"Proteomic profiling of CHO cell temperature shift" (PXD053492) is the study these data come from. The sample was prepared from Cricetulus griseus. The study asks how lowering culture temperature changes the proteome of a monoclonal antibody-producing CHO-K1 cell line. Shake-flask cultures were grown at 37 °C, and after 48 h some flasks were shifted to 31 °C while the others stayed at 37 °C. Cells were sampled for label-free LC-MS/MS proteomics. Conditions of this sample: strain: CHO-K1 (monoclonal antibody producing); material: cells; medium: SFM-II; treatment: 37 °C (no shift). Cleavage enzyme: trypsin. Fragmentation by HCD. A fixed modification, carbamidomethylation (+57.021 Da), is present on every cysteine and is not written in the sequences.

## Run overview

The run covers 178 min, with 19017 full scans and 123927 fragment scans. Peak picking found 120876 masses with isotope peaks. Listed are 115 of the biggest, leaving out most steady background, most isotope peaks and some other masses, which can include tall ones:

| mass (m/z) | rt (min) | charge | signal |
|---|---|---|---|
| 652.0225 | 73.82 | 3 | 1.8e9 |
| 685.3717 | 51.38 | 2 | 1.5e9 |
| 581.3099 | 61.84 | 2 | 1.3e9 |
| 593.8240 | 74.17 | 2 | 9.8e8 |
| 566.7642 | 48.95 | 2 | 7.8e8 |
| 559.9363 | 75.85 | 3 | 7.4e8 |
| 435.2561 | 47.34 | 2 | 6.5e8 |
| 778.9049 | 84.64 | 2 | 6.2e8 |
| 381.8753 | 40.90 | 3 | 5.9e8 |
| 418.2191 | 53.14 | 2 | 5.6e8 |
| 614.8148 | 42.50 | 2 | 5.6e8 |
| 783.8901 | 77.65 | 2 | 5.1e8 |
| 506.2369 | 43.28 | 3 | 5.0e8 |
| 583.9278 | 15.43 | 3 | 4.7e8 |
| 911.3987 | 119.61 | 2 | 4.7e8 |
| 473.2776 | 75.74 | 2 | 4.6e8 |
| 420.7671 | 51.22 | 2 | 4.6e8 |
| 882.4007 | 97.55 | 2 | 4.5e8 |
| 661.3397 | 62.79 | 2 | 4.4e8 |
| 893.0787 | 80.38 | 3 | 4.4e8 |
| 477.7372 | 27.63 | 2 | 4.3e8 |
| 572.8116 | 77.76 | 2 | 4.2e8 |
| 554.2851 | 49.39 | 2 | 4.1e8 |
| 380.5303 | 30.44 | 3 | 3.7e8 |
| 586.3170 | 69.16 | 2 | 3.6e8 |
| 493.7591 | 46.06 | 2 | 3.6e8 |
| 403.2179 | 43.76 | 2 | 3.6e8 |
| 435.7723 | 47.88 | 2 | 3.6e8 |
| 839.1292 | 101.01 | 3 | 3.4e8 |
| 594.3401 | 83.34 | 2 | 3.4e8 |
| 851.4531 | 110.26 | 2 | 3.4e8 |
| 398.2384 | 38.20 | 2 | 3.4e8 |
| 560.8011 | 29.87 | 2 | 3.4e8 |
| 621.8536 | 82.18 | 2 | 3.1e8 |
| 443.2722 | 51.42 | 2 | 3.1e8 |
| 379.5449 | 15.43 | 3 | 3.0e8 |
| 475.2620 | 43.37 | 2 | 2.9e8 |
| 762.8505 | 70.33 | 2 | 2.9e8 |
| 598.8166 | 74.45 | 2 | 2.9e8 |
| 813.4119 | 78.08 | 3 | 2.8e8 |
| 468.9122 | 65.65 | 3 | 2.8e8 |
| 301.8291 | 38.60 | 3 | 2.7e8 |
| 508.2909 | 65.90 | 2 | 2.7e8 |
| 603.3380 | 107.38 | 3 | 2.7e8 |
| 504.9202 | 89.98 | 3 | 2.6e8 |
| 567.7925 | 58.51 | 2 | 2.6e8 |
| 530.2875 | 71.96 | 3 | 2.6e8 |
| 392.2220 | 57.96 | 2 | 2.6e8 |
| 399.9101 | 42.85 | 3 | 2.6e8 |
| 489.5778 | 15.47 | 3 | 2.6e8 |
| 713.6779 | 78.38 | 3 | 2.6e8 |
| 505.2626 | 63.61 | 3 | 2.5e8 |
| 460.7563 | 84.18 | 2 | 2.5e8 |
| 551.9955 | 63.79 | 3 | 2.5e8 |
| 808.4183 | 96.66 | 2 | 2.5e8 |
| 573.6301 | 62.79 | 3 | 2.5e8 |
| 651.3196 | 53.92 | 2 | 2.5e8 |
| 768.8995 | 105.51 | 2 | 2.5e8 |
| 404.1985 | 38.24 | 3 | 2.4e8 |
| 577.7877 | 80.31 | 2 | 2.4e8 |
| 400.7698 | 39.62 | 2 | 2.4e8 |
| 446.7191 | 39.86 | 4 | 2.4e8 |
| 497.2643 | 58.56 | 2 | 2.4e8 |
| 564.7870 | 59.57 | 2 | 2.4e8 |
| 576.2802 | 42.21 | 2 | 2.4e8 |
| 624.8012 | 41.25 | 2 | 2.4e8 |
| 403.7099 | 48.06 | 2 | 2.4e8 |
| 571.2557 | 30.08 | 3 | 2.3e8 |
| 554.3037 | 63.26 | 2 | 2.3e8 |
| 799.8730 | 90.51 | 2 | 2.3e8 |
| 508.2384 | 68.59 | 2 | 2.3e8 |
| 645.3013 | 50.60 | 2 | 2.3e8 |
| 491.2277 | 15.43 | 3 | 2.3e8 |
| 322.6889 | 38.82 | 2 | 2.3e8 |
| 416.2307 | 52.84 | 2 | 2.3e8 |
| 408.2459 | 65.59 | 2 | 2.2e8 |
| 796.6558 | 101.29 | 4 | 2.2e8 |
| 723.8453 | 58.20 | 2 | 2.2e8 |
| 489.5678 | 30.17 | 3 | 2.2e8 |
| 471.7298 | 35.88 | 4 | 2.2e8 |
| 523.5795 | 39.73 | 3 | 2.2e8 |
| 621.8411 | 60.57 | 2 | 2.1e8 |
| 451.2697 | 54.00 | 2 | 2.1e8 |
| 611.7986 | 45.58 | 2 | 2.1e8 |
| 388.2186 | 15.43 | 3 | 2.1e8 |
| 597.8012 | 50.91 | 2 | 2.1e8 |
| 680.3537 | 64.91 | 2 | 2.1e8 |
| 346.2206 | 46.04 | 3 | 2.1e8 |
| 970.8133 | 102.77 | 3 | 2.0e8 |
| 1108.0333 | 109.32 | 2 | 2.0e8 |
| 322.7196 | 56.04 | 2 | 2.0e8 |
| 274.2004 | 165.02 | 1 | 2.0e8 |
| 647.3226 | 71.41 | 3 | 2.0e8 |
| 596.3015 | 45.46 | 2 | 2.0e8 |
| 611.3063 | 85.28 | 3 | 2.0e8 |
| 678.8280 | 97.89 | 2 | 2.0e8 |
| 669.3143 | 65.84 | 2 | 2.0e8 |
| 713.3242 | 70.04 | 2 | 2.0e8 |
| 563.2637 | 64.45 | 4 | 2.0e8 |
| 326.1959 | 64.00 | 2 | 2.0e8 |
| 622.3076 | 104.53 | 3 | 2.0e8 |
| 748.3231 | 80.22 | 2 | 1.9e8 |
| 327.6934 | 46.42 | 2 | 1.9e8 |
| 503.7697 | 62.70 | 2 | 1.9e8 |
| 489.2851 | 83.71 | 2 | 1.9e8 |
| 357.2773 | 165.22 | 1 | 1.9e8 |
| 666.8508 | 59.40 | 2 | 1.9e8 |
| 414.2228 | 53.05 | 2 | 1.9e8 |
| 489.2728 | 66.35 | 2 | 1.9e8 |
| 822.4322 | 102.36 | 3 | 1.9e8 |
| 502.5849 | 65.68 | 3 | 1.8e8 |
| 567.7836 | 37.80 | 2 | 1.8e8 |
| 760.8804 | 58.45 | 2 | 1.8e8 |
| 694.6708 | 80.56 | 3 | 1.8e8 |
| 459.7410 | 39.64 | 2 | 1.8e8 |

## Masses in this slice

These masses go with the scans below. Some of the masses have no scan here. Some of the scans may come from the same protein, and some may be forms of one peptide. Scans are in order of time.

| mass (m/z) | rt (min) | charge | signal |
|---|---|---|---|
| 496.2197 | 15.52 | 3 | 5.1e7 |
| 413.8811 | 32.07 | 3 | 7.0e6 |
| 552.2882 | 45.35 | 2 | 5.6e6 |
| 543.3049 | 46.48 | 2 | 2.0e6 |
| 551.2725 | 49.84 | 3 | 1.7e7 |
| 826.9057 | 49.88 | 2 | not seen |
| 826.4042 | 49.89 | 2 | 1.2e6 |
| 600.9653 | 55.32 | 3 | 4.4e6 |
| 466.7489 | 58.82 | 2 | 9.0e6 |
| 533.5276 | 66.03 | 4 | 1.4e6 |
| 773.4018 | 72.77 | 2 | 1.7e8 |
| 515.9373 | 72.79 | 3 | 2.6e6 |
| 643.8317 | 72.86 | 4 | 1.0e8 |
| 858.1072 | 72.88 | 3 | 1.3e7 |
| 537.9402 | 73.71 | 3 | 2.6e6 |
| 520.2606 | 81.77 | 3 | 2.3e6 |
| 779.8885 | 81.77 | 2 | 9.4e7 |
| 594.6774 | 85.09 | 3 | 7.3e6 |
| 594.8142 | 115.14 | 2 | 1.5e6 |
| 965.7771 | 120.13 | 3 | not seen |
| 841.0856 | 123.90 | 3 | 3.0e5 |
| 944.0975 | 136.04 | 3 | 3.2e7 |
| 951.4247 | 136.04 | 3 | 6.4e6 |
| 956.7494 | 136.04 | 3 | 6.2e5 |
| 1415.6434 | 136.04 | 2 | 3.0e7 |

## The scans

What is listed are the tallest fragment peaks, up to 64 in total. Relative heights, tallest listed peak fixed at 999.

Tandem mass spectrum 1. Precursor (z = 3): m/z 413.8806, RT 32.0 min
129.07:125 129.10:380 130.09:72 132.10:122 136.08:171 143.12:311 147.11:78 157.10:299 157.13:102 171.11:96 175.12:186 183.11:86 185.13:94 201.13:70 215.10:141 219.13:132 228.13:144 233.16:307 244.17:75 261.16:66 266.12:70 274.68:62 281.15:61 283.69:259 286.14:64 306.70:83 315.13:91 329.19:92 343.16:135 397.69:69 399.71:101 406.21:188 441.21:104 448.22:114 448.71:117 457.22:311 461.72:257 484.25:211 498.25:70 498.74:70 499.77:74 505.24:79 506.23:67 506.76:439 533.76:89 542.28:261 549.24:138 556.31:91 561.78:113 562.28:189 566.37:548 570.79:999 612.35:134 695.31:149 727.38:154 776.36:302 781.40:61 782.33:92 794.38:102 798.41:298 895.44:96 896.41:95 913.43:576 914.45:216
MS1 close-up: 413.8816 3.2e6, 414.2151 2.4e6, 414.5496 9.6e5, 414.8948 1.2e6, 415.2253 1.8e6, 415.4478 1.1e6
Fragment annotation: 132.10 (y1) | 219.13 (y2) | 484.25 (y4) | 612.35 (y5) | 727.38 (y6) | 798.41 (y7) | 399.71 (y7++) | 913.43 (y8) | 457.22 (y8++) | 506.76 (y9++) | 542.28 (y10++) | 570.79 (y11++) | 157.10 (b2) | 228.13 (b3) | 201.13 (y2-H2O) | 329.19 (y3-H2O) | 896.41 (y8-NH3) | 448.22 (y8-H2O++) | 448.71 (y8-NH3++) | 533.76 (y10-NH3++) | 561.78 (y11-H2O++) | 562.28 (y11-NH3++) | 129.10 (a2) | 129.07 (int. GA) | 143.12 (int. AV-CO) | 171.11 (int. AV) | 215.10 (int. VD) | 266.12 (int. HQ) | 286.14 (int. AVD) | 343.16 (int. GAVD)
Proposed sequence: VGAVDADKHQSL, high, 99%

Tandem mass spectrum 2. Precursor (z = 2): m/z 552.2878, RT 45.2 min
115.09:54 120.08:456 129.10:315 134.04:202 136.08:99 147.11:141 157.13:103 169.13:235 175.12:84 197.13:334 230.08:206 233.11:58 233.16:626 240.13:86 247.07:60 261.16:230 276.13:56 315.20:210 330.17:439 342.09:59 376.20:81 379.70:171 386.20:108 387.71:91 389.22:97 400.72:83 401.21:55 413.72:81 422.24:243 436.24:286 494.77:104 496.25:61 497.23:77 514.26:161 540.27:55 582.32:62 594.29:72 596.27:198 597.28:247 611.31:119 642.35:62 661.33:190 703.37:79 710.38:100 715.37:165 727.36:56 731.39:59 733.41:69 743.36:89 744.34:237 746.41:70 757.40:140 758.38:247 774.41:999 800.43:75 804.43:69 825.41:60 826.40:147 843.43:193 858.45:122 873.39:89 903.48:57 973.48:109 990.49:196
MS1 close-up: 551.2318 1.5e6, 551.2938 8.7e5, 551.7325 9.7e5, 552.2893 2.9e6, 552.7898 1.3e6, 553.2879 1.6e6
Fragment annotation: 134.04 (y1) | 233.11 (y2) | 330.17 (y3) | 401.21 (y4) | 715.37 (y7) | 843.43 (y8) | 990.49 (y9) | 261.16 (b2) | 389.22 (b3) | 703.37 (b6) | 774.41 (b7) | 387.71 (b7++) | 436.24 (b8++) | 825.41 (y8-H2O) | 826.40 (y8-NH3) | 233.16 (a2) | 169.13 (int. PV-CO) | 197.13 (int. PV) | 276.13 (int. FQ) | 386.20 (int. KGEA) | 120.08 (imm(F))
Proposed sequence: IFQKGEAPVD, high, 99%

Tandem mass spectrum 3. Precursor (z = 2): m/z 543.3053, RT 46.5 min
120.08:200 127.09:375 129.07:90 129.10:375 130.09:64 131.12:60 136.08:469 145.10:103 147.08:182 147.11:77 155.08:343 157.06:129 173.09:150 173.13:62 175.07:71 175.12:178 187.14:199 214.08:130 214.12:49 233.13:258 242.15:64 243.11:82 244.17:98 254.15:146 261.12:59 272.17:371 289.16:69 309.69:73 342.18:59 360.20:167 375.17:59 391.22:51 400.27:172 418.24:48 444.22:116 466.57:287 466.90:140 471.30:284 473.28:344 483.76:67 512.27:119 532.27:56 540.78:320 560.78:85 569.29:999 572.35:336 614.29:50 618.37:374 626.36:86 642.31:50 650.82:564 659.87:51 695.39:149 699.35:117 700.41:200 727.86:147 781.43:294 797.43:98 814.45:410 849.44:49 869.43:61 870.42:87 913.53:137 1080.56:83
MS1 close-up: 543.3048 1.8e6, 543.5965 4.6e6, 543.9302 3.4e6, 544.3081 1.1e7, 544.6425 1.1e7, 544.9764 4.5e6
Fragment annotation: 175.12 (y1) | 289.16 (y2) | 360.20 (y3) | 473.28 (y4) | 572.35 (y5) | 700.41 (y6) | 814.45 (y7) | 913.53 (y8) | 173.09 (b2) | 797.43 (y7-NH3) | 155.08 (b2-H2O) | 254.15 (b3-H2O) | 145.10 (a2) | 244.17 (a3) | 342.18 (int. VNQ)
Proposed sequence: ATVNQVLANR, high, 99%

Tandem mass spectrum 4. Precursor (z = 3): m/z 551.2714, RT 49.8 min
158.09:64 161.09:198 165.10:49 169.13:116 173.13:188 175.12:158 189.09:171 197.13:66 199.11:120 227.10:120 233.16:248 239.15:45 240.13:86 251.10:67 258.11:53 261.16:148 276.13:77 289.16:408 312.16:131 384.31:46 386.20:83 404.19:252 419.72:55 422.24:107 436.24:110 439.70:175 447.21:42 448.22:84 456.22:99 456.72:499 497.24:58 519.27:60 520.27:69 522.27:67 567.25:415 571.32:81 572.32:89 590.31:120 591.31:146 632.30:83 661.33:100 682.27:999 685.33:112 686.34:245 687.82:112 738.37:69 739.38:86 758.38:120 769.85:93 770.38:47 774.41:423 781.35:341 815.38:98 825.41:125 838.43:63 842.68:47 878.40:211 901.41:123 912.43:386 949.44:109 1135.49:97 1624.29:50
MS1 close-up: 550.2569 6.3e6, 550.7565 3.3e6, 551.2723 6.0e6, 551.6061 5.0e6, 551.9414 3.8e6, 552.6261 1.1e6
Compared with scan 2, this peptide measures about 548.23 Da heavier. Shared peaks include scan 2's b2, b7 and b8++. Shifted by that mass: that scan's y1 to 682.27 (y6 here), y2 to 781.35 (y7 here), y3 to 878.40 (y8 here), y4 to 949.44 (y9 here).
Fragment annotation: 175.12 (y1) | 289.16 (y3) | 404.19 (y4) | 567.25 (y5) | 682.27 (y6) | 781.35 (y7) | 878.40 (y8) | 439.70 (y8++) | 949.44 (y9) | 1135.49 (y11) | 632.30 (y12++) | 769.85 (y14++) | 261.16 (b2) | 774.41 (b7) | 436.24 (b8++) | 158.09 (y1-NH3) | 687.82 (y13-NH3++) | 233.16 (a2) | 169.13 (int. PV-CO) | 197.13 (int. PV) | 258.11 (int. GEA) | 276.13 (int. FQ) | 312.16 (int. PVD) | 386.20 (int. KGEA)
Proposed sequence: IFQKGEAPVDYDGGR, high, 99%

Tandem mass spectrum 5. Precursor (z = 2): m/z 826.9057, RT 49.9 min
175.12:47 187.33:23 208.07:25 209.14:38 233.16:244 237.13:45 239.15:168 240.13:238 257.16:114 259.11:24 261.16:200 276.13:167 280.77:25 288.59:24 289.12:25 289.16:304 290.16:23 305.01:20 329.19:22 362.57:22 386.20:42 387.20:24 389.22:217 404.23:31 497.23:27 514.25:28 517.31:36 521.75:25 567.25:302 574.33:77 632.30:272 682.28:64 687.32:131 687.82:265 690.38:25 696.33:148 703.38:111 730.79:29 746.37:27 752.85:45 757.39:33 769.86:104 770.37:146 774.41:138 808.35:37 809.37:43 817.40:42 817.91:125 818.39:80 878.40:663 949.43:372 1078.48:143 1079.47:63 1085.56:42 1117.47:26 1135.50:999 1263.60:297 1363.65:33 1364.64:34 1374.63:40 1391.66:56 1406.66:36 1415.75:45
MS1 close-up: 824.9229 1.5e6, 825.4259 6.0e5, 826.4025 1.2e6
Fragment annotation: 175.12 (y1) | 289.16 (y3) | 567.25 (y5) | 682.28 (y6) | 878.40 (y8) | 949.43 (y9) | 1078.48 (y10) | 1135.50 (y11) | 1263.60 (y12) | 632.30 (y12++) | 1391.66 (y13) | 696.33 (y13++) | 769.86 (y14++) | 261.16 (b2) | 389.22 (b3) | 517.31 (b4) | 574.33 (b5) | 703.38 (b6) | 774.41 (b7) | 1085.56 (b10) | 1363.65 (b12) | 1117.47 (y11-H2O) | 1374.63 (y13-NH3) | 687.32 (y13-H2O++) | 687.82 (y13-NH3++) | 757.39 (b7-NH3) | 233.16 (a2) | 817.40 (parent-H2O++) | 257.16 (int. QK) | 276.13 (int. FQ) | 386.20 (int. KGEA) | 770.37 (y14++ isotope) | 817.91 (parent-H2O++ isotope) | 1364.64 (b12 isotope)
Proposed sequence: IFQKGEAPVDYDGGR isolated at M+1, high, 99%

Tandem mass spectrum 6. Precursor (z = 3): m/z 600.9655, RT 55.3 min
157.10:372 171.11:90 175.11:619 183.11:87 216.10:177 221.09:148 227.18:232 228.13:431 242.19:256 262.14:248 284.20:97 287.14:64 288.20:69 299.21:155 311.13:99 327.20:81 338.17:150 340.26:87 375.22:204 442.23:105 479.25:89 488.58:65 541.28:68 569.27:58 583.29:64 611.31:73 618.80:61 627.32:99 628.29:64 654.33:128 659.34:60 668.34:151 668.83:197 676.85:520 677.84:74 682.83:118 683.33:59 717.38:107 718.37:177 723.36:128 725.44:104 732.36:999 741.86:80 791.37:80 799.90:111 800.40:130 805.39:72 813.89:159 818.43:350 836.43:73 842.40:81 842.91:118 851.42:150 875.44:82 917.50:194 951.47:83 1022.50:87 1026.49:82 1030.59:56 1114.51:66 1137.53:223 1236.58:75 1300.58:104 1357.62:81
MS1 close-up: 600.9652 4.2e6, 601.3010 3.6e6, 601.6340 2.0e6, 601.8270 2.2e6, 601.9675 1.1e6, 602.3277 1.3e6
Against scan 1, this peptide measures about 561.25 Da heavier. Shared peaks include scan 1's b2 and b3. Shifted by that mass, divided by the ion's charge: that scan's y11++ to 851.42 (y17++ here).
Fragment annotation: 175.11 (y2) | 338.17 (y3) | 851.42 (y17++) | 157.10 (b2) | 228.13 (b3) | 327.20 (b4) | 442.23 (b5) | 628.29 (b7) | 611.31 (b12++) | 668.34 (b14++) | 732.36 (b15++) | 813.89 (b16++) | 842.40 (b17++) | 842.91 (y17-NH3++) | 875.44 (b9-H2O) | 723.36 (b15-H2O++) | 805.39 (b16-NH3++) | 299.21 (a4) | 668.83 (b14++ isotope)
Proposed sequence: VGAVDADKHQSLGGQYGV, high, 99%

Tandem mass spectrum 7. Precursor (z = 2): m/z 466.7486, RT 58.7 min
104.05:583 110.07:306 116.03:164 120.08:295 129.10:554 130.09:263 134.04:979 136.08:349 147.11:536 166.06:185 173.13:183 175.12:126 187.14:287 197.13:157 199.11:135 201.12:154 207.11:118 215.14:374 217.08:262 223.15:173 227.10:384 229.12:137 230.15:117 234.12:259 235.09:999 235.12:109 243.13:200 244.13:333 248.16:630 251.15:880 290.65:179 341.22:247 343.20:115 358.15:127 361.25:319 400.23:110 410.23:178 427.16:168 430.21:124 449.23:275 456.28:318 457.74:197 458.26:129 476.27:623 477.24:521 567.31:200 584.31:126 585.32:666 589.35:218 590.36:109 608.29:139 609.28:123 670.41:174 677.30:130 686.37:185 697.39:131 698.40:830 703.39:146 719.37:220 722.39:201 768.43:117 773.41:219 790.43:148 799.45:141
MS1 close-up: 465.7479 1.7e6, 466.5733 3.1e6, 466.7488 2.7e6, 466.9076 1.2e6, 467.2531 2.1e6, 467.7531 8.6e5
Fragment annotation: 134.04 (y1) | 235.09 (y2) | 244.13 (b2) | 343.20 (b3) | 456.28 (b4) | 585.32 (b5) | 698.40 (b6) | 799.45 (b7) | 400.23 (b7++) | 116.03 (y1-H2O) | 217.08 (y2-H2O) | 227.10 (b2-NH3) | 567.31 (b5-H2O) | 670.41 (a6) | 457.74 (parent-H2O++)
Proposed sequence: KDVIELTD, high, 99%

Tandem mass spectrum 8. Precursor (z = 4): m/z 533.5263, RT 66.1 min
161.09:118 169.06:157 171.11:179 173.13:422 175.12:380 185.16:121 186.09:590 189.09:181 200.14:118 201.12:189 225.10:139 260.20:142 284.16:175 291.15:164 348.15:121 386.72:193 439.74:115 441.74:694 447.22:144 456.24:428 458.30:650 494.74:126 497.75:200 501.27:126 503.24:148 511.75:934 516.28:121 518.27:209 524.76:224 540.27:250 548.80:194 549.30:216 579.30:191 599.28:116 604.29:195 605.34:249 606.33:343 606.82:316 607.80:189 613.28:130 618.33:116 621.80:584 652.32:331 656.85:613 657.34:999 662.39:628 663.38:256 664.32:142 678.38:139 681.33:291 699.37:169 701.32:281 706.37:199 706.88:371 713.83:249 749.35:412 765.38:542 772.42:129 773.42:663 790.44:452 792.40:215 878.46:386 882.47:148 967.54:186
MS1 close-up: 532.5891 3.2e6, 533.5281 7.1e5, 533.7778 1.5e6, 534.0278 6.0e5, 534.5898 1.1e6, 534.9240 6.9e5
Fragment annotation: 260.20 (y2) | 458.30 (y4) | 662.39 (y6) | 790.44 (y7) | 511.75 (b10++) | 621.80 (b12++) | 772.42 (y7-H2O) | 773.42 (y7-NH3) | 386.72 (y7-H2O++) | 169.06 (b2-H2O) | 503.24 (b10-NH3++) | 613.28 (b12-NH3++)
Proposed sequence: ADKHQSLGGQYGVQGFPTIK, fairly high, 90%

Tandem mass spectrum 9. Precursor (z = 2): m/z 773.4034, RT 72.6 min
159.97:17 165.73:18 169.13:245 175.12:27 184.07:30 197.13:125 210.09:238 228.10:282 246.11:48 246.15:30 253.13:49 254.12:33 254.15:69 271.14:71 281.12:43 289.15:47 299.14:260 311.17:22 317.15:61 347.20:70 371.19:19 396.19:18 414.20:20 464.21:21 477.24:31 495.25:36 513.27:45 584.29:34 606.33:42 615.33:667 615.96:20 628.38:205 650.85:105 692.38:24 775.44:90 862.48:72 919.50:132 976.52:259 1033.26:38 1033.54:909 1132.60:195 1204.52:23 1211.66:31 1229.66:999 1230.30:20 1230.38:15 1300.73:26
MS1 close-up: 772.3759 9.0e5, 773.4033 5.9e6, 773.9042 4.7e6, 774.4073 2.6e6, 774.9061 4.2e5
Fragment annotation: 175.12 (y1) | 246.15 (y2) | 347.20 (y3) | 628.38 (y6) | 775.44 (y7) | 862.48 (y8) | 919.50 (y9) | 976.52 (y10) | 1033.54 (y11) | 1132.60 (y12) | 1229.66 (y13) | 615.33 (y13++) | 650.85 (y14++) | 246.11 (b3) | 317.15 (b4) | 414.20 (b5) | 513.27 (b6) | 1211.66 (y13-H2O) | 606.33 (y13-H2O++) | 692.38 (y15-H2O++) | 228.10 (b3-H2O) | 299.14 (b4-H2O) | 396.19 (b5-H2O) | 495.25 (b6-H2O) | 289.15 (a4) | 169.13 (int. PV-CO) | 197.13 (int. PV) | 254.15 (int. PVG) | 271.14 (int. VGGG) | 311.17 (int. PVGG)
Proposed sequence: GSTAPVGGGSFPAITAR, high, 99%

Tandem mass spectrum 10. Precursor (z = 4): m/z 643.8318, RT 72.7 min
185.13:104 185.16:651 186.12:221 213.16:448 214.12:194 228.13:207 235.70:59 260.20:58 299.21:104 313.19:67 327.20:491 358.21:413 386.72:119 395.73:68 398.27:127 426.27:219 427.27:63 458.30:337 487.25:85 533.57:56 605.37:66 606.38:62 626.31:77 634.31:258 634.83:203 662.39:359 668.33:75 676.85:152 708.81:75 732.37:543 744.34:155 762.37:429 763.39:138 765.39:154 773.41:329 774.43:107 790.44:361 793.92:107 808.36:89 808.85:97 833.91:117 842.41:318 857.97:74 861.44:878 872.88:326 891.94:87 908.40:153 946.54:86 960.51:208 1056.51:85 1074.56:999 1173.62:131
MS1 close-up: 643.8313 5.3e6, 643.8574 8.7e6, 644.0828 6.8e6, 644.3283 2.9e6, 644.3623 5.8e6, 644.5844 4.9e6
Compared with scan 8, this peptide measures about 441.22 Da heavier. Recurring here: that scan's y2, y4, y6 and y7. Moved by the same mass, divided by the ion's charge: that scan's b10++ to 732.37 (b15++ here), b12++ to 842.41 (b17++ here).
Fragment annotation: 260.20 (y2) | 458.30 (y4) | 605.37 (y5) | 662.39 (y6) | 790.44 (y7) | 395.73 (y7++) | 946.54 (y9) | 228.13 (b3) | 327.20 (b4) | 732.37 (b15++) | 842.41 (b17++) | 891.94 (b18++) | 773.41 (y7-NH3) | 386.72 (y7-H2O++) | 299.21 (a4)
Proposed sequence: VGAVDADKHQSLGGQYGVQGFPTIK, fairly high, 90%
Probably mixed in: IVNVVQFEPNK (2+), giving 213.16 (b2) | 358.21 (y3) | 426.27 (b4) | 861.44 (y7) | 960.51 (y8) | 1074.56 (y9) | 1173.62 (y10)

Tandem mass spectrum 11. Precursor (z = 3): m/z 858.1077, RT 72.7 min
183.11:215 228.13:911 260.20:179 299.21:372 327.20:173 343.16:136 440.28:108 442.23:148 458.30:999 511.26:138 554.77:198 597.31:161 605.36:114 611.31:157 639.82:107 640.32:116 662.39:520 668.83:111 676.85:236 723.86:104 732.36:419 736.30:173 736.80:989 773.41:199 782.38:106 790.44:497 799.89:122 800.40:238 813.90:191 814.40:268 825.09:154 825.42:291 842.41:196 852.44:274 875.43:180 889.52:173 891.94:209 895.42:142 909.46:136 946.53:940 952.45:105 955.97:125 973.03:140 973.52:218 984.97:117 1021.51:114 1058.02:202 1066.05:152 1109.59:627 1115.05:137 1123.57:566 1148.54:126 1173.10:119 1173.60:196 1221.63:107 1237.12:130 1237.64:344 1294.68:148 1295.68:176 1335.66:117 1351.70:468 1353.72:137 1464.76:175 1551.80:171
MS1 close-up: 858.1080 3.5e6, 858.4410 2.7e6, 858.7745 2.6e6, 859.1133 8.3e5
Same neutral mass as scan 10, at another charge and at about the same time. Recurring here: scan 10's b17++, b18++, y2, y4, y5, y6, y7 and y9.
Fragment annotation: 260.20 (y2) | 458.30 (y4) | 605.36 (y5) | 662.39 (y6) | 790.44 (y7) | 889.52 (y8) | 946.53 (y9) | 1109.59 (y10) | 1237.64 (y11) | 1294.68 (y12) | 1351.70 (y13) | 1464.76 (y14) | 1551.80 (y15) | 973.03 (y18++) | 1066.05 (y20++) | 1123.57 (y21++) | 1173.10 (y22++) | 1237.12 (y24++) | 825.09 (y24+++) | 228.13 (b3) | 327.20 (b4) | 442.23 (b5) | 1021.51 (b10) | 511.26 (b10++) | 554.77 (b11++) | 1221.63 (b12) | 611.31 (b12++) | 639.82 (b13++) | 1335.66 (b14) | 732.36 (b15++) | 813.90 (b16++) | 842.41 (b17++) | 891.94 (b18++) | 955.97 (b19++) | 1058.02 (b21++) | 440.28 (y4-H2O) | 773.41 (y7-NH3) | 1115.05 (y21-NH3++) | 875.43 (b9-H2O) | 723.86 (b15-NH3++) | 1148.54 (b23-NH3++) | 299.21 (a4) | 852.44 (parent-NH3+++) | 343.16 (int. GAVD) | 640.32 (b13++ isotope) | 814.40 (b16++ isotope) | 973.52 (y18++ isotope) | 1173.60 (y22++ isotope) | 1295.68 (y12 isotope)
Proposed sequence: VGAVDADKHQSLGGQYGVQGFPTIK, high, 99%

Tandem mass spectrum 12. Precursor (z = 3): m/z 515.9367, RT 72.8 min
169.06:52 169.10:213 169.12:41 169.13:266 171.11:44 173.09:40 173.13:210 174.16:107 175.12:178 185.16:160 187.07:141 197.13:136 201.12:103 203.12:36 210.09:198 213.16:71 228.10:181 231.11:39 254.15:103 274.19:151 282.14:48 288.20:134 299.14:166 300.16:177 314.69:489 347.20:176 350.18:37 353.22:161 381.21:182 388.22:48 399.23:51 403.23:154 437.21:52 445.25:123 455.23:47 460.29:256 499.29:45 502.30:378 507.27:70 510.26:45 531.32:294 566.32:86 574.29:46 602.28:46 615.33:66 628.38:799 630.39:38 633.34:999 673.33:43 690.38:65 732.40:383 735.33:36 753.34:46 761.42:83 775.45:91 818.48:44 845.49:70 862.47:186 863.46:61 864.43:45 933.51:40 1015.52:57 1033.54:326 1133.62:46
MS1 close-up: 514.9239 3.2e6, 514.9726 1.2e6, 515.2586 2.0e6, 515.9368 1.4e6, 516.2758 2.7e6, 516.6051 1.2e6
The same neutral mass as scan 9, in a different charge state and at about the same time. Recurring here: that scan's y1, y3, y6, y7, y8, y11 and y13++.
Fragment annotation: 175.12 (y1) | 347.20 (y3) | 460.29 (y4) | 531.32 (y5) | 628.38 (y6) | 314.69 (y6++) | 775.45 (y7) | 388.22 (y7++) | 862.47 (y8) | 1033.54 (y11) | 615.33 (y13++) | 1015.52 (y11-H2O) | 228.10 (b3-H2O) | 299.14 (b4-H2O) | 753.34 (b10-H2O) | 510.26 (parent-NH3+++) | 254.15 (int. PVG)
Proposed sequence: GSTAPVGGGSFPAITAR, high, 99%
Probably mixed in: EGLVMVEVR (2+), giving 187.07 (b2) | 274.19 (y2) | 300.16 (b3) | 403.23 (y3) | 502.30 (y4) | 633.34 (y5) | 732.40 (y6) | 845.49 (y7)

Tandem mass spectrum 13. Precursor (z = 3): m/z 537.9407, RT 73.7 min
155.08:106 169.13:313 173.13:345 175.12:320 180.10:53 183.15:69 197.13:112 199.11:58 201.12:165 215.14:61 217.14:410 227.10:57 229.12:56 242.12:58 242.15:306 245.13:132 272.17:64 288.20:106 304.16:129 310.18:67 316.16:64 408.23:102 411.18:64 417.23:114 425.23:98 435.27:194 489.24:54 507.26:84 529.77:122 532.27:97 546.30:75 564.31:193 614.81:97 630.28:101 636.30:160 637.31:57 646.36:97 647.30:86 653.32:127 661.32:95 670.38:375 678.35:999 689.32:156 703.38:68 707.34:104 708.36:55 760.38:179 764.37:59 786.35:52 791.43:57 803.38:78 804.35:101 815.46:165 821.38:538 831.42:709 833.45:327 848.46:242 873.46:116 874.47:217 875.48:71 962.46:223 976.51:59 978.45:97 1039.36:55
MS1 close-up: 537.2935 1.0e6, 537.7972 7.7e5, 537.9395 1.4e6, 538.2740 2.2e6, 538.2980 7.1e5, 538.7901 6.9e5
Fragment annotation: 175.12 (y1) | 288.20 (y2) | 435.27 (y3) | 564.31 (y4) | 678.35 (y5) | 791.43 (y6) | 848.46 (y7) | 976.51 (y8) | 507.26 (b5) | 636.30 (b6) | 764.37 (b7) | 821.38 (b8) | 546.30 (y4-H2O) | 831.42 (y7-NH3) | 489.24 (b5-H2O) | 245.13 (b5-H2O++) | 803.38 (b8-H2O) | 804.35 (b8-NH3) | 532.27 (parent-NH3+++)
Proposed sequence: KGSFSEQGINEFLR, high, 99%

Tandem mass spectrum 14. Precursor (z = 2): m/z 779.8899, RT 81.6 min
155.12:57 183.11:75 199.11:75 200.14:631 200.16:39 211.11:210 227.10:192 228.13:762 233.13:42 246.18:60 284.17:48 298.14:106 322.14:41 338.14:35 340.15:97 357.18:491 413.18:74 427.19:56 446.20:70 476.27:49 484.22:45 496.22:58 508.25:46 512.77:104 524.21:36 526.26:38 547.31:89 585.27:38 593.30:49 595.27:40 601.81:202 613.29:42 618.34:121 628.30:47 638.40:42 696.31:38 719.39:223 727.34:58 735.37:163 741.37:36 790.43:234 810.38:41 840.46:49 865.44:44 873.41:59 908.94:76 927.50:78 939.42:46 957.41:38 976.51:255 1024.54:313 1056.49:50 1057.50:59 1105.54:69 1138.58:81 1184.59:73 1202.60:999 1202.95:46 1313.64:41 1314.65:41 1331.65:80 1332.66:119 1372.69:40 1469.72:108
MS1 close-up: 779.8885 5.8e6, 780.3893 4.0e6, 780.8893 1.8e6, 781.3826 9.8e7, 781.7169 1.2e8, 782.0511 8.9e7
Fragment annotation: 246.18 (y2) | 476.27 (y4) | 547.31 (y5) | 618.34 (y6) | 719.39 (y7) | 790.43 (y8) | 976.51 (y9) | 1105.54 (y10) | 1202.60 (y11) | 601.81 (y11++) | 1331.65 (y12) | 228.13 (b2) | 357.18 (b3) | 1184.59 (y11-H2O) | 1313.64 (y12-H2O) | 211.11 (b2-NH3) | 340.15 (b3-NH3) | 200.14 (a2) | 199.11 (int. EP-CO) | 227.10 (int. EP) | 413.18 (int. PEW) | 484.22 (int. PEWA) | 1314.65 (y12-H2O isotope) | 1332.66 (y12 isotope)
Proposed sequence: NLEPEWATAATEVK, high, 99%

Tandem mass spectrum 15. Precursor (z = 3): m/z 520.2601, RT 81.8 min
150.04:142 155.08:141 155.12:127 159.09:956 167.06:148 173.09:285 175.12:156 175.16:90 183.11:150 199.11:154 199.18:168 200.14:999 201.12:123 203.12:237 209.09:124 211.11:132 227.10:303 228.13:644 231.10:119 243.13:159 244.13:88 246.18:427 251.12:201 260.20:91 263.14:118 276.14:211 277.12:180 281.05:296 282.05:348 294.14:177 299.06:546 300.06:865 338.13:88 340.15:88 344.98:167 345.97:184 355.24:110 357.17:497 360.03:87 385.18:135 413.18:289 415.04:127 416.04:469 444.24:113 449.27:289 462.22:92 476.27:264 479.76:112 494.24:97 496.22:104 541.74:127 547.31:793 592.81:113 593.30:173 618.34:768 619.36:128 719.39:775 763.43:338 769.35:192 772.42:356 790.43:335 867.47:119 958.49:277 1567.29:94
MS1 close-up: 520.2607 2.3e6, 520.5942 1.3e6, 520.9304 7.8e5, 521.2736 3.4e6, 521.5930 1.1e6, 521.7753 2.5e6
The same neutral mass as scan 14, at another charge and at about the same time. The peaks in common include scan 14's b2, b3, y2, y4, y5, y6, y7 and y8.
Fragment annotation: 246.18 (y2) | 476.27 (y4) | 547.31 (y5) | 618.34 (y6) | 719.39 (y7) | 790.43 (y8) | 228.13 (b2) | 357.17 (b3) | 769.35 (b6) | 772.42 (y8-H2O) | 958.49 (y9-H2O) | 479.76 (y9-H2O++) | 592.81 (y11-H2O++) | 211.11 (b2-NH3) | 340.15 (b3-NH3) | 200.14 (a2) | 155.08 (int. AT-H2O) | 173.09 (int. AT) | 199.11 (int. EP-CO) | 209.09 (int. EP-H2O) | 227.10 (int. EP) | 243.13 (int. LE) | 244.13 (int. ATA) | 413.18 (int. PEW) | 159.09 (imm(W))
Proposed sequence: NLEPEWATAATEVK, high, 99%

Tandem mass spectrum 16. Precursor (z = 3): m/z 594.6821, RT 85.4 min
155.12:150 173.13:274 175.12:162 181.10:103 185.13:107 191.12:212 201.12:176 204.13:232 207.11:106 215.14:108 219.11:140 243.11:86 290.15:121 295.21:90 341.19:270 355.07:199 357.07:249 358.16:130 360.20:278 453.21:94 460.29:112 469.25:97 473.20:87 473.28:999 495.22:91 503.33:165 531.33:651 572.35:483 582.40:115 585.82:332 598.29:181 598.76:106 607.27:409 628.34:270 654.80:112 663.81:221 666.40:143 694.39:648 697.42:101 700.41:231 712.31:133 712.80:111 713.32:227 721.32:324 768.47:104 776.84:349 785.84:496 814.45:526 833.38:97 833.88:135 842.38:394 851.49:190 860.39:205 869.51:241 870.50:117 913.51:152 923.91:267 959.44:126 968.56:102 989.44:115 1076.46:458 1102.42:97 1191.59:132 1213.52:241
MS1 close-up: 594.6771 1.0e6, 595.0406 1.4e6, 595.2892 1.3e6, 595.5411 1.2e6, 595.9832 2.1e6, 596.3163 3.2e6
Relative to scan 3, the neutral mass is about 696.43 Da heavier. Shared peaks include scan 3's y1, y3, y4, y5, y6, y7 and y8. Moved by the same mass: scan 3's b2 to 869.51 (b9 here).
Fragment annotation: 175.12 (y1) | 360.20 (y3) | 473.28 (y4) | 572.35 (y5) | 700.41 (y6) | 814.45 (y7) | 913.51 (y8) | 582.40 (b6) | 697.42 (b7) | 768.47 (b8) | 869.51 (b9) | 968.56 (b10) | 851.49 (b9-H2O)
Proposed sequence: VKLAAVDATVNQVLANR, fairly high, 90%
Probably mixed in: KLAFAYLEDLHSEFDEQHGK (4+), giving 204.13 (y2) | 341.19 (y3) | 460.29 (b4) | 469.25 (y4) | 531.33 (b5) | 694.39 (b6) | 713.32 (y6) | 860.39 (y7) | 1076.46 (y9) | 1213.52 (y10)

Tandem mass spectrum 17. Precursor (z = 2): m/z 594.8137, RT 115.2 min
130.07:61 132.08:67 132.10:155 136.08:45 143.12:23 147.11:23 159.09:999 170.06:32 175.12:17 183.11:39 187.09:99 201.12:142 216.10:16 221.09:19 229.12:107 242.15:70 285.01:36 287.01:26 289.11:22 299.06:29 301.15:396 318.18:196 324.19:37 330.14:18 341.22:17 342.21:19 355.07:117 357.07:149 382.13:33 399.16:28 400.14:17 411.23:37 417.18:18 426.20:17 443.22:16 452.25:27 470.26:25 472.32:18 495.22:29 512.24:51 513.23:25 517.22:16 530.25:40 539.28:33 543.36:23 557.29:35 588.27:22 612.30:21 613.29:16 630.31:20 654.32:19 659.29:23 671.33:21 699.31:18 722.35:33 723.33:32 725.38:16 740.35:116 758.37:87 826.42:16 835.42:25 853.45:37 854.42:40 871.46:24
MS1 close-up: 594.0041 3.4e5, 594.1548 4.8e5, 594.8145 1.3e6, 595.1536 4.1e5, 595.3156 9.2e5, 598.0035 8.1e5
Fragment annotation: 132.10 (y1) | 318.18 (y2) | 229.12 (b2) | 342.21 (b3) | 470.26 (b4) | 557.29 (b5) | 671.33 (b6) | 758.37 (b7) | 871.46 (b8) | 324.19 (b3-H2O) | 452.25 (b4-H2O) | 539.28 (b5-H2O) | 654.32 (b6-NH3) | 740.35 (b7-H2O) | 853.45 (b8-H2O) | 854.42 (b8-NH3) | 201.12 (a2) | 216.10 (int. QS) | 242.15 (int. IQ) | 289.11 (int. SNS) | 330.14 (int. QSN) | 341.22 (int. VIQ) | 443.22 (int. IQSN) | 159.09 (imm(W))
Proposed sequence: EVIQSNSLWL, high, 99%

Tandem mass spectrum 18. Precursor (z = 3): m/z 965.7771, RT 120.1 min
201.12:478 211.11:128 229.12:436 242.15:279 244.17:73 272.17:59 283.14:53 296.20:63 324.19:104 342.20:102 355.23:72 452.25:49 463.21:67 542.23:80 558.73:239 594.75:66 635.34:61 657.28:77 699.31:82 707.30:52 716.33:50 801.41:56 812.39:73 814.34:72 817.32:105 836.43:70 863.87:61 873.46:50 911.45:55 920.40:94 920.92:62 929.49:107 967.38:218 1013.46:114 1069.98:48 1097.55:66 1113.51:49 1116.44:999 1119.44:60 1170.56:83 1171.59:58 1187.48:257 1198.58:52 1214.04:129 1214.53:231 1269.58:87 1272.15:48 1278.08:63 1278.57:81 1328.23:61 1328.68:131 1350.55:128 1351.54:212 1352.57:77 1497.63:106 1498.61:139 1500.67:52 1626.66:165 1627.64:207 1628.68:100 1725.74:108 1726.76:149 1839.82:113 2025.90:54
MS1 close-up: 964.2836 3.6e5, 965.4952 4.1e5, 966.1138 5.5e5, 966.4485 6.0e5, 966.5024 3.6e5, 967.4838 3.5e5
Fragment annotation: 463.21 (y3) | 657.28 (y5) | 817.32 (y6) | 1116.44 (y8) | 558.73 (y8++) | 1187.48 (y9) | 1350.55 (y10) | 1497.63 (y11) | 1626.66 (y12) | 1725.74 (y13) | 229.12 (b2) | 342.20 (b3) | 211.11 (b2-H2O) | 324.19 (b3-H2O) | 452.25 (b4-H2O) | 201.12 (a2) | 242.15 (int. IQ) | 1726.76 (y13 isotope)
Proposed sequence: EVIQSNSLWLVEFYAPW(ox)CGHCQR, low, 60%; else EVIQSNSLWLVEFYAP(ox)WCGHCQR, very low, 15%; else something else, very low, 25%

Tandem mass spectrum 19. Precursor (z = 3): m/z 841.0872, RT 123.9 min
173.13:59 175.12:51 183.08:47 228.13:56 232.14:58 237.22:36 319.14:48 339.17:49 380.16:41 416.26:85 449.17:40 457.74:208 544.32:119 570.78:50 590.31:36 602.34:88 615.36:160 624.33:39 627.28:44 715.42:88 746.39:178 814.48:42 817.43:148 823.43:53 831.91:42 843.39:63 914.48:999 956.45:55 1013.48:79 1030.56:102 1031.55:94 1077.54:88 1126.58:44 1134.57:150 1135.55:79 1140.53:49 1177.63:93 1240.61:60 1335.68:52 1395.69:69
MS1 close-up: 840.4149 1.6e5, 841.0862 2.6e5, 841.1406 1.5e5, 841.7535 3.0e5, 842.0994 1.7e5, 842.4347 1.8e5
Fragment annotation: 175.12 (y1) | 544.32 (y5) | 615.36 (y6) | 746.39 (y7) | 817.43 (y8) | 914.48 (y9) | 457.74 (y9++) | 1077.54 (y10) | 1134.57 (y11) | 1395.69 (y14) | 843.39 (b8) | 1013.48 (b10) | 1126.58 (b11) | 1240.61 (b13) | 183.08 (b2-NH3) | 228.13 (int. IN) | 319.14 (int. GGFG)
Proposed sequence: AQSELENALGIGGFGYPAMAAINAR, high, 99%

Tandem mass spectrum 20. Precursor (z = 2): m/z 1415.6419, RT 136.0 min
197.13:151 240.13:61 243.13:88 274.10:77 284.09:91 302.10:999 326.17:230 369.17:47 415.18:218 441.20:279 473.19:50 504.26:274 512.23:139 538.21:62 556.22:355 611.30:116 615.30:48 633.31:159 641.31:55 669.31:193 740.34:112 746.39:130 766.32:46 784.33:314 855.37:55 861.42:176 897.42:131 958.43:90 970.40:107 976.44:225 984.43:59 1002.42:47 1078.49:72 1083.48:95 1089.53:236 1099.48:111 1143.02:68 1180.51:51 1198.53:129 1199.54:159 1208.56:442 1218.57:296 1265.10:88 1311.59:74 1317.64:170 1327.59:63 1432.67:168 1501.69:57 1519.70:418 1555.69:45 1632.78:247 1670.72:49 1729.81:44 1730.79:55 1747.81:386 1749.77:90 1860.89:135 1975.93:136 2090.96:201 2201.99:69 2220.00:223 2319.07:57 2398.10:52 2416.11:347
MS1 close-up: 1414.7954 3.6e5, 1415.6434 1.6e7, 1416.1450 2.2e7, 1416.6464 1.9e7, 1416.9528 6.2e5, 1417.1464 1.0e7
Fragment annotation: 504.26 (y4) | 633.31 (y5) | 746.39 (y6) | 861.42 (y7) | 976.44 (y8) | 1089.53 (y9) | 1218.57 (y10) | 1317.64 (y11) | 1432.67 (y12) | 1519.70 (y13) | 1632.78 (y14) | 1747.81 (y15) | 1860.89 (y16) | 1975.93 (y17) | 2090.96 (y18) | 2220.00 (y19) | 2319.07 (y20) | 2416.11 (y21) | 1208.56 (y21++) | 1265.10 (y22++) | 302.10 (b3) | 415.18 (b4) | 512.23 (b5) | 611.30 (b6) | 740.34 (b7) | 855.37 (b8) | 970.40 (b9) | 1083.48 (b10) | 1311.59 (b12) | 243.13 (y2-H2O) | 615.30 (y5-H2O) | 958.43 (y8-H2O) | 1501.69 (y13-H2O) | 1729.81 (y15-H2O) | 1730.79 (y15-NH3) | 2201.99 (y19-H2O) | 2398.10 (y21-H2O) | 1199.54 (y21-H2O++) | 284.09 (b3-H2O) | 274.10 (a3) | 197.13 (int. PV) | 326.17 (int. PVE) | 441.20 (int. PVED) | 473.19 (int. EDDI) | 556.22 (int. PVEDD) | 669.31 (int. PVEDDI)
Proposed sequence: DGELPVEDDIDLSDVELDDLEKDEL, high, 99%

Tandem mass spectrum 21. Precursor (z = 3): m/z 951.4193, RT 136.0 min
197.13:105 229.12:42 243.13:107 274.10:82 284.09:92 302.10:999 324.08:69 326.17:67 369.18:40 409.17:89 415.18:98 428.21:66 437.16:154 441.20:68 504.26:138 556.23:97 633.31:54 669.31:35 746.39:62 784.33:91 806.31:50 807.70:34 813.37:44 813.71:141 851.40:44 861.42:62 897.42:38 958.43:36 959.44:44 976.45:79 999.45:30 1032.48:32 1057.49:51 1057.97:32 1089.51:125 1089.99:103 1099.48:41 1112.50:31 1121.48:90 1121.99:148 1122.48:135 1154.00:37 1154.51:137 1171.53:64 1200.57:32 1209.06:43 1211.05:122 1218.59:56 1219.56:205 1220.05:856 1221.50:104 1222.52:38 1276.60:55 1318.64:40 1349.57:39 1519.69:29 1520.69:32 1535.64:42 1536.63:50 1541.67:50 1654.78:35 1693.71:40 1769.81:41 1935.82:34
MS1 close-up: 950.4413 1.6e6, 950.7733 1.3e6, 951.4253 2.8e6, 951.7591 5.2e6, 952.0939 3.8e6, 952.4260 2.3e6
Compared with scan 20, the neutral mass is about 21.97 Da heavier. Recurring here: that scan's b4, y4, y5, y6, y7, y8, y9 and y10. Moved by the same mass, divided by the ion's charge: that scan's y13 to 1541.67, y14 to 1654.78, y15 to 1769.81, y21++ to 1219.56.
Fragment annotation: 504.26 (y4) | 633.31 (y5) | 746.39 (y6) | 861.42 (y7) | 976.45 (y8) | 1089.51 (y9) | 1218.59 (y10) | 1541.67 (y13) | 1654.78 (y14) | 1769.81 (y15) | 999.45 (y17++) | 1121.48 (y19++) | 1219.56 (y21++) | 302.10 (b3) | 415.18 (b4) | 1535.64 (b14) | 243.13 (y2-H2O) | 958.43 (y8-H2O) | 959.44 (y8-NH3) | 1200.57 (y10-H2O) | 1112.50 (y19-H2O++) | 1211.05 (y21-NH3++) | 284.09 (b3-H2O) | 274.10 (a3) | 197.13 (int. PV) | 229.12 (int. VE) | 326.17 (int. PVE) | 441.20 (int. PVED) | 556.23 (int. PVEDD) | 669.31 (int. PVEDDI) | 1121.99 (y19++ isotope) | 1536.63 (b14 isotope)
Proposed sequence: DGELPVEDDIDLSDVELDDLEKDEL, carrying a sodium ion in place of a proton (+21.982 Da) at an undetermined site, fairly high, 90%

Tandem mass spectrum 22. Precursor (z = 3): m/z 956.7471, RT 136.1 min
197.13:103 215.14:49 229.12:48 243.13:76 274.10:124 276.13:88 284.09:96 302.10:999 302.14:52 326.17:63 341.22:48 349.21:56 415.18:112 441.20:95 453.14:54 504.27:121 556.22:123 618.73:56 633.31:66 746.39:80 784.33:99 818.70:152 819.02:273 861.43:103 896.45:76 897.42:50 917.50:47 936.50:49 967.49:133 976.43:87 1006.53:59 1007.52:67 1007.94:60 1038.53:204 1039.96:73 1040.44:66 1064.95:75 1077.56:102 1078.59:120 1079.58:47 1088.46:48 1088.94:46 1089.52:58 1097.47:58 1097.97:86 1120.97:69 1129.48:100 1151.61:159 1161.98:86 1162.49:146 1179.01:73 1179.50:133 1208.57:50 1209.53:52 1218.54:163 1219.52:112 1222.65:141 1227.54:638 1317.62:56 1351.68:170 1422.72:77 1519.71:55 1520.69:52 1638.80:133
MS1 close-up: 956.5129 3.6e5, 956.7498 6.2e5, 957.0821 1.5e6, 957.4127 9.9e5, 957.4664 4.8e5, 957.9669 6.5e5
Relative to scan 20, this peptide measures about 37.95 Da heavier. The peaks in common include scan 20's b4, y4, y5, y6, y7, y8, y9 and y11. Shifted by that mass, divided by the ion's charge: that scan's y21++ to 1227.54.
Fragment annotation: 504.27 (y4) | 633.31 (y5) | 746.39 (y6) | 861.43 (y7) | 976.43 (y8) | 1089.52 (y9) | 1317.62 (y11) | 1064.95 (y18++) | 1129.48 (y19++) | 1179.01 (y20++) | 1227.54 (y21++) | 302.10 (b3) | 415.18 (b4) | 243.13 (y2-H2O) | 1120.97 (y19-NH3++) | 1218.54 (y21-H2O++) | 284.09 (b3-H2O) | 274.10 (a3) | 197.13 (int. PV) | 229.12 (int. VE) | 326.17 (int. PVE) | 441.20 (int. PVED) | 556.22 (int. PVEDD)
Proposed sequence: DGELPVEDDIDLSDVELDDLEKDEL, carrying a calcium ion in place of two protons (+37.947 Da) at an undetermined site, fairly high, 90%

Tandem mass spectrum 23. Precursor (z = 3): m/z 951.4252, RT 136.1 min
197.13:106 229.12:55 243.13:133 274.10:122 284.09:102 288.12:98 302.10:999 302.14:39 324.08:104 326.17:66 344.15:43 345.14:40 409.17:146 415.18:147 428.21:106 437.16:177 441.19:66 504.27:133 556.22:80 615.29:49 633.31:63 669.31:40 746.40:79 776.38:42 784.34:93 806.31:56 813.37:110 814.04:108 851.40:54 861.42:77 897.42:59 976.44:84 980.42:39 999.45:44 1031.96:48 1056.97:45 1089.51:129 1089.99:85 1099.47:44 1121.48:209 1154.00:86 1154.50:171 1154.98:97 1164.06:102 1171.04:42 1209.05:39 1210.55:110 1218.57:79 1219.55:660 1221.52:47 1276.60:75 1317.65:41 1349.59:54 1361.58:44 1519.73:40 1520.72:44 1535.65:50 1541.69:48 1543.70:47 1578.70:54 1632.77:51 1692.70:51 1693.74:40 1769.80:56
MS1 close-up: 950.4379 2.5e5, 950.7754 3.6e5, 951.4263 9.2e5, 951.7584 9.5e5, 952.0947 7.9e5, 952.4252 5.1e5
Same precursor as scan 21 and at about the same time. Recurring here: that scan's y7, y8, y10, y13, y15, y17++, y19++ and y21++.
Fragment annotation: 504.27 (y4) | 633.31 (y5) | 746.40 (y6) | 861.42 (y7) | 976.44 (y8) | 1218.57 (y10) | 1317.65 (y11) | 1541.69 (y13) | 1769.80 (y15) | 999.45 (y17++) | 1056.97 (y18++) | 1121.48 (y19++) | 1171.04 (y20++) | 1219.55 (y21++) | 302.10 (b3) | 415.18 (b4) | 1535.65 (b14) | 243.13 (y2-H2O) | 615.29 (y5-H2O) | 1210.55 (y21-H2O++) | 284.09 (b3-H2O) | 274.10 (a3) | 197.13 (int. PV) | 229.12 (int. VE) | 326.17 (int. PVE) | 344.15 (int. VED) | 556.22 (int. PVEDD) | 669.31 (int. PVEDDI)
Proposed sequence: DGELPVEDDIDLSDVELDDLEKDEL + a sodium ion in place of a proton (+21.982 Da) (site open), fairly high, 90%

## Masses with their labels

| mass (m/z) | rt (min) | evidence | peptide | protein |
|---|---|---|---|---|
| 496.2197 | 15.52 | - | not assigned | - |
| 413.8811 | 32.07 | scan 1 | VGAVDADKHQSL | Pdia6 |
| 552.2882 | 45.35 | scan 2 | IFQKGEAPVD | Pdia6 |
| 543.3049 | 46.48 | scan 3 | ATVNQVLANR | Pdia6 |
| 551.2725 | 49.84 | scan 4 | IFQKGEAPVDYDGGR | Pdia6 |
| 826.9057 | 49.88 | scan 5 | IFQKGEAPVDYDGGR isolated at M+1 | Pdia6 |
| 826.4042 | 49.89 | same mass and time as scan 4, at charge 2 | IFQKGEAPVDYDGGR | Pdia6 |
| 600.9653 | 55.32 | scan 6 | VGAVDADKHQSLGGQYGV | Pdia6 |
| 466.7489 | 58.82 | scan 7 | KDVIELTD | Pdia6 |
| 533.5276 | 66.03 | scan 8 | ADKHQSLGGQYGVQGFPTIK | Pdia6 |
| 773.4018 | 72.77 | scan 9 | GSTAPVGGGSFPAITAR | Pdia6 |
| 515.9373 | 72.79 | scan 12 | GSTAPVGGGSFPAITAR | Pdia6 |
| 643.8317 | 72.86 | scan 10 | VGAVDADKHQSLGGQYGVQGFPTIK | Pdia6 |
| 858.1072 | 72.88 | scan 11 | VGAVDADKHQSLGGQYGVQGFPTIK | Pdia6 |
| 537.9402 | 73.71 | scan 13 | KGSFSEQGINEFLR | Pdia6 |
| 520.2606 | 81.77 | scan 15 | NLEPEWATAATEVK | Pdia6 |
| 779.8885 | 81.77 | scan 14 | NLEPEWATAATEVK | Pdia6 |
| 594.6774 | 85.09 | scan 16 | VKLAAVDATVNQVLANR | Pdia6 |
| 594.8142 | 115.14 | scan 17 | EVIQSNSLWL | Pdia6 |
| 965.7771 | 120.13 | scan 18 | EVIQSNSLWLVEFYAPW(ox)CGHCQR (uncertain) | Pdia6, if the peptide is right |
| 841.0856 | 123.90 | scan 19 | AQSELENALGIGGFGYPAMAAINAR | Pdia6 |
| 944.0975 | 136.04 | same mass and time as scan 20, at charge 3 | DGELPVEDDIDLSDVELDDLEKDEL | Pdia6 |
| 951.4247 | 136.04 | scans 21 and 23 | DGELPVEDDIDLSDVELDDLEKDEL with a sodium ion in place of a proton (+21.982 Da); the site is not settled | Pdia6 |
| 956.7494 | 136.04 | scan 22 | DGELPVEDDIDLSDVELDDLEKDEL, carrying a calcium ion in place of two protons (+37.947 Da) at an undetermined site | Pdia6 |
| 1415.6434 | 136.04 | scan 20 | DGELPVEDDIDLSDVELDDLEKDEL | Pdia6 |

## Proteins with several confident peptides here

- Scans 1, 2, 3, 4, 5, 6, 7, 8, 9, 10, 11, 12, 13, 14, 15, 16, 17, 19, 20, 21, 22 and 23: 15 peptides of Protein disulfide-isomerase A6 (Pdia6, A0A8C2MCQ6). These scans cover residues 43-52, 83-107, 165-172, 200-213, 220-236, 247-261, 346-370, 378-391, 398-414 and 421-445 of its 445 residues. Scan 18 may belong here too.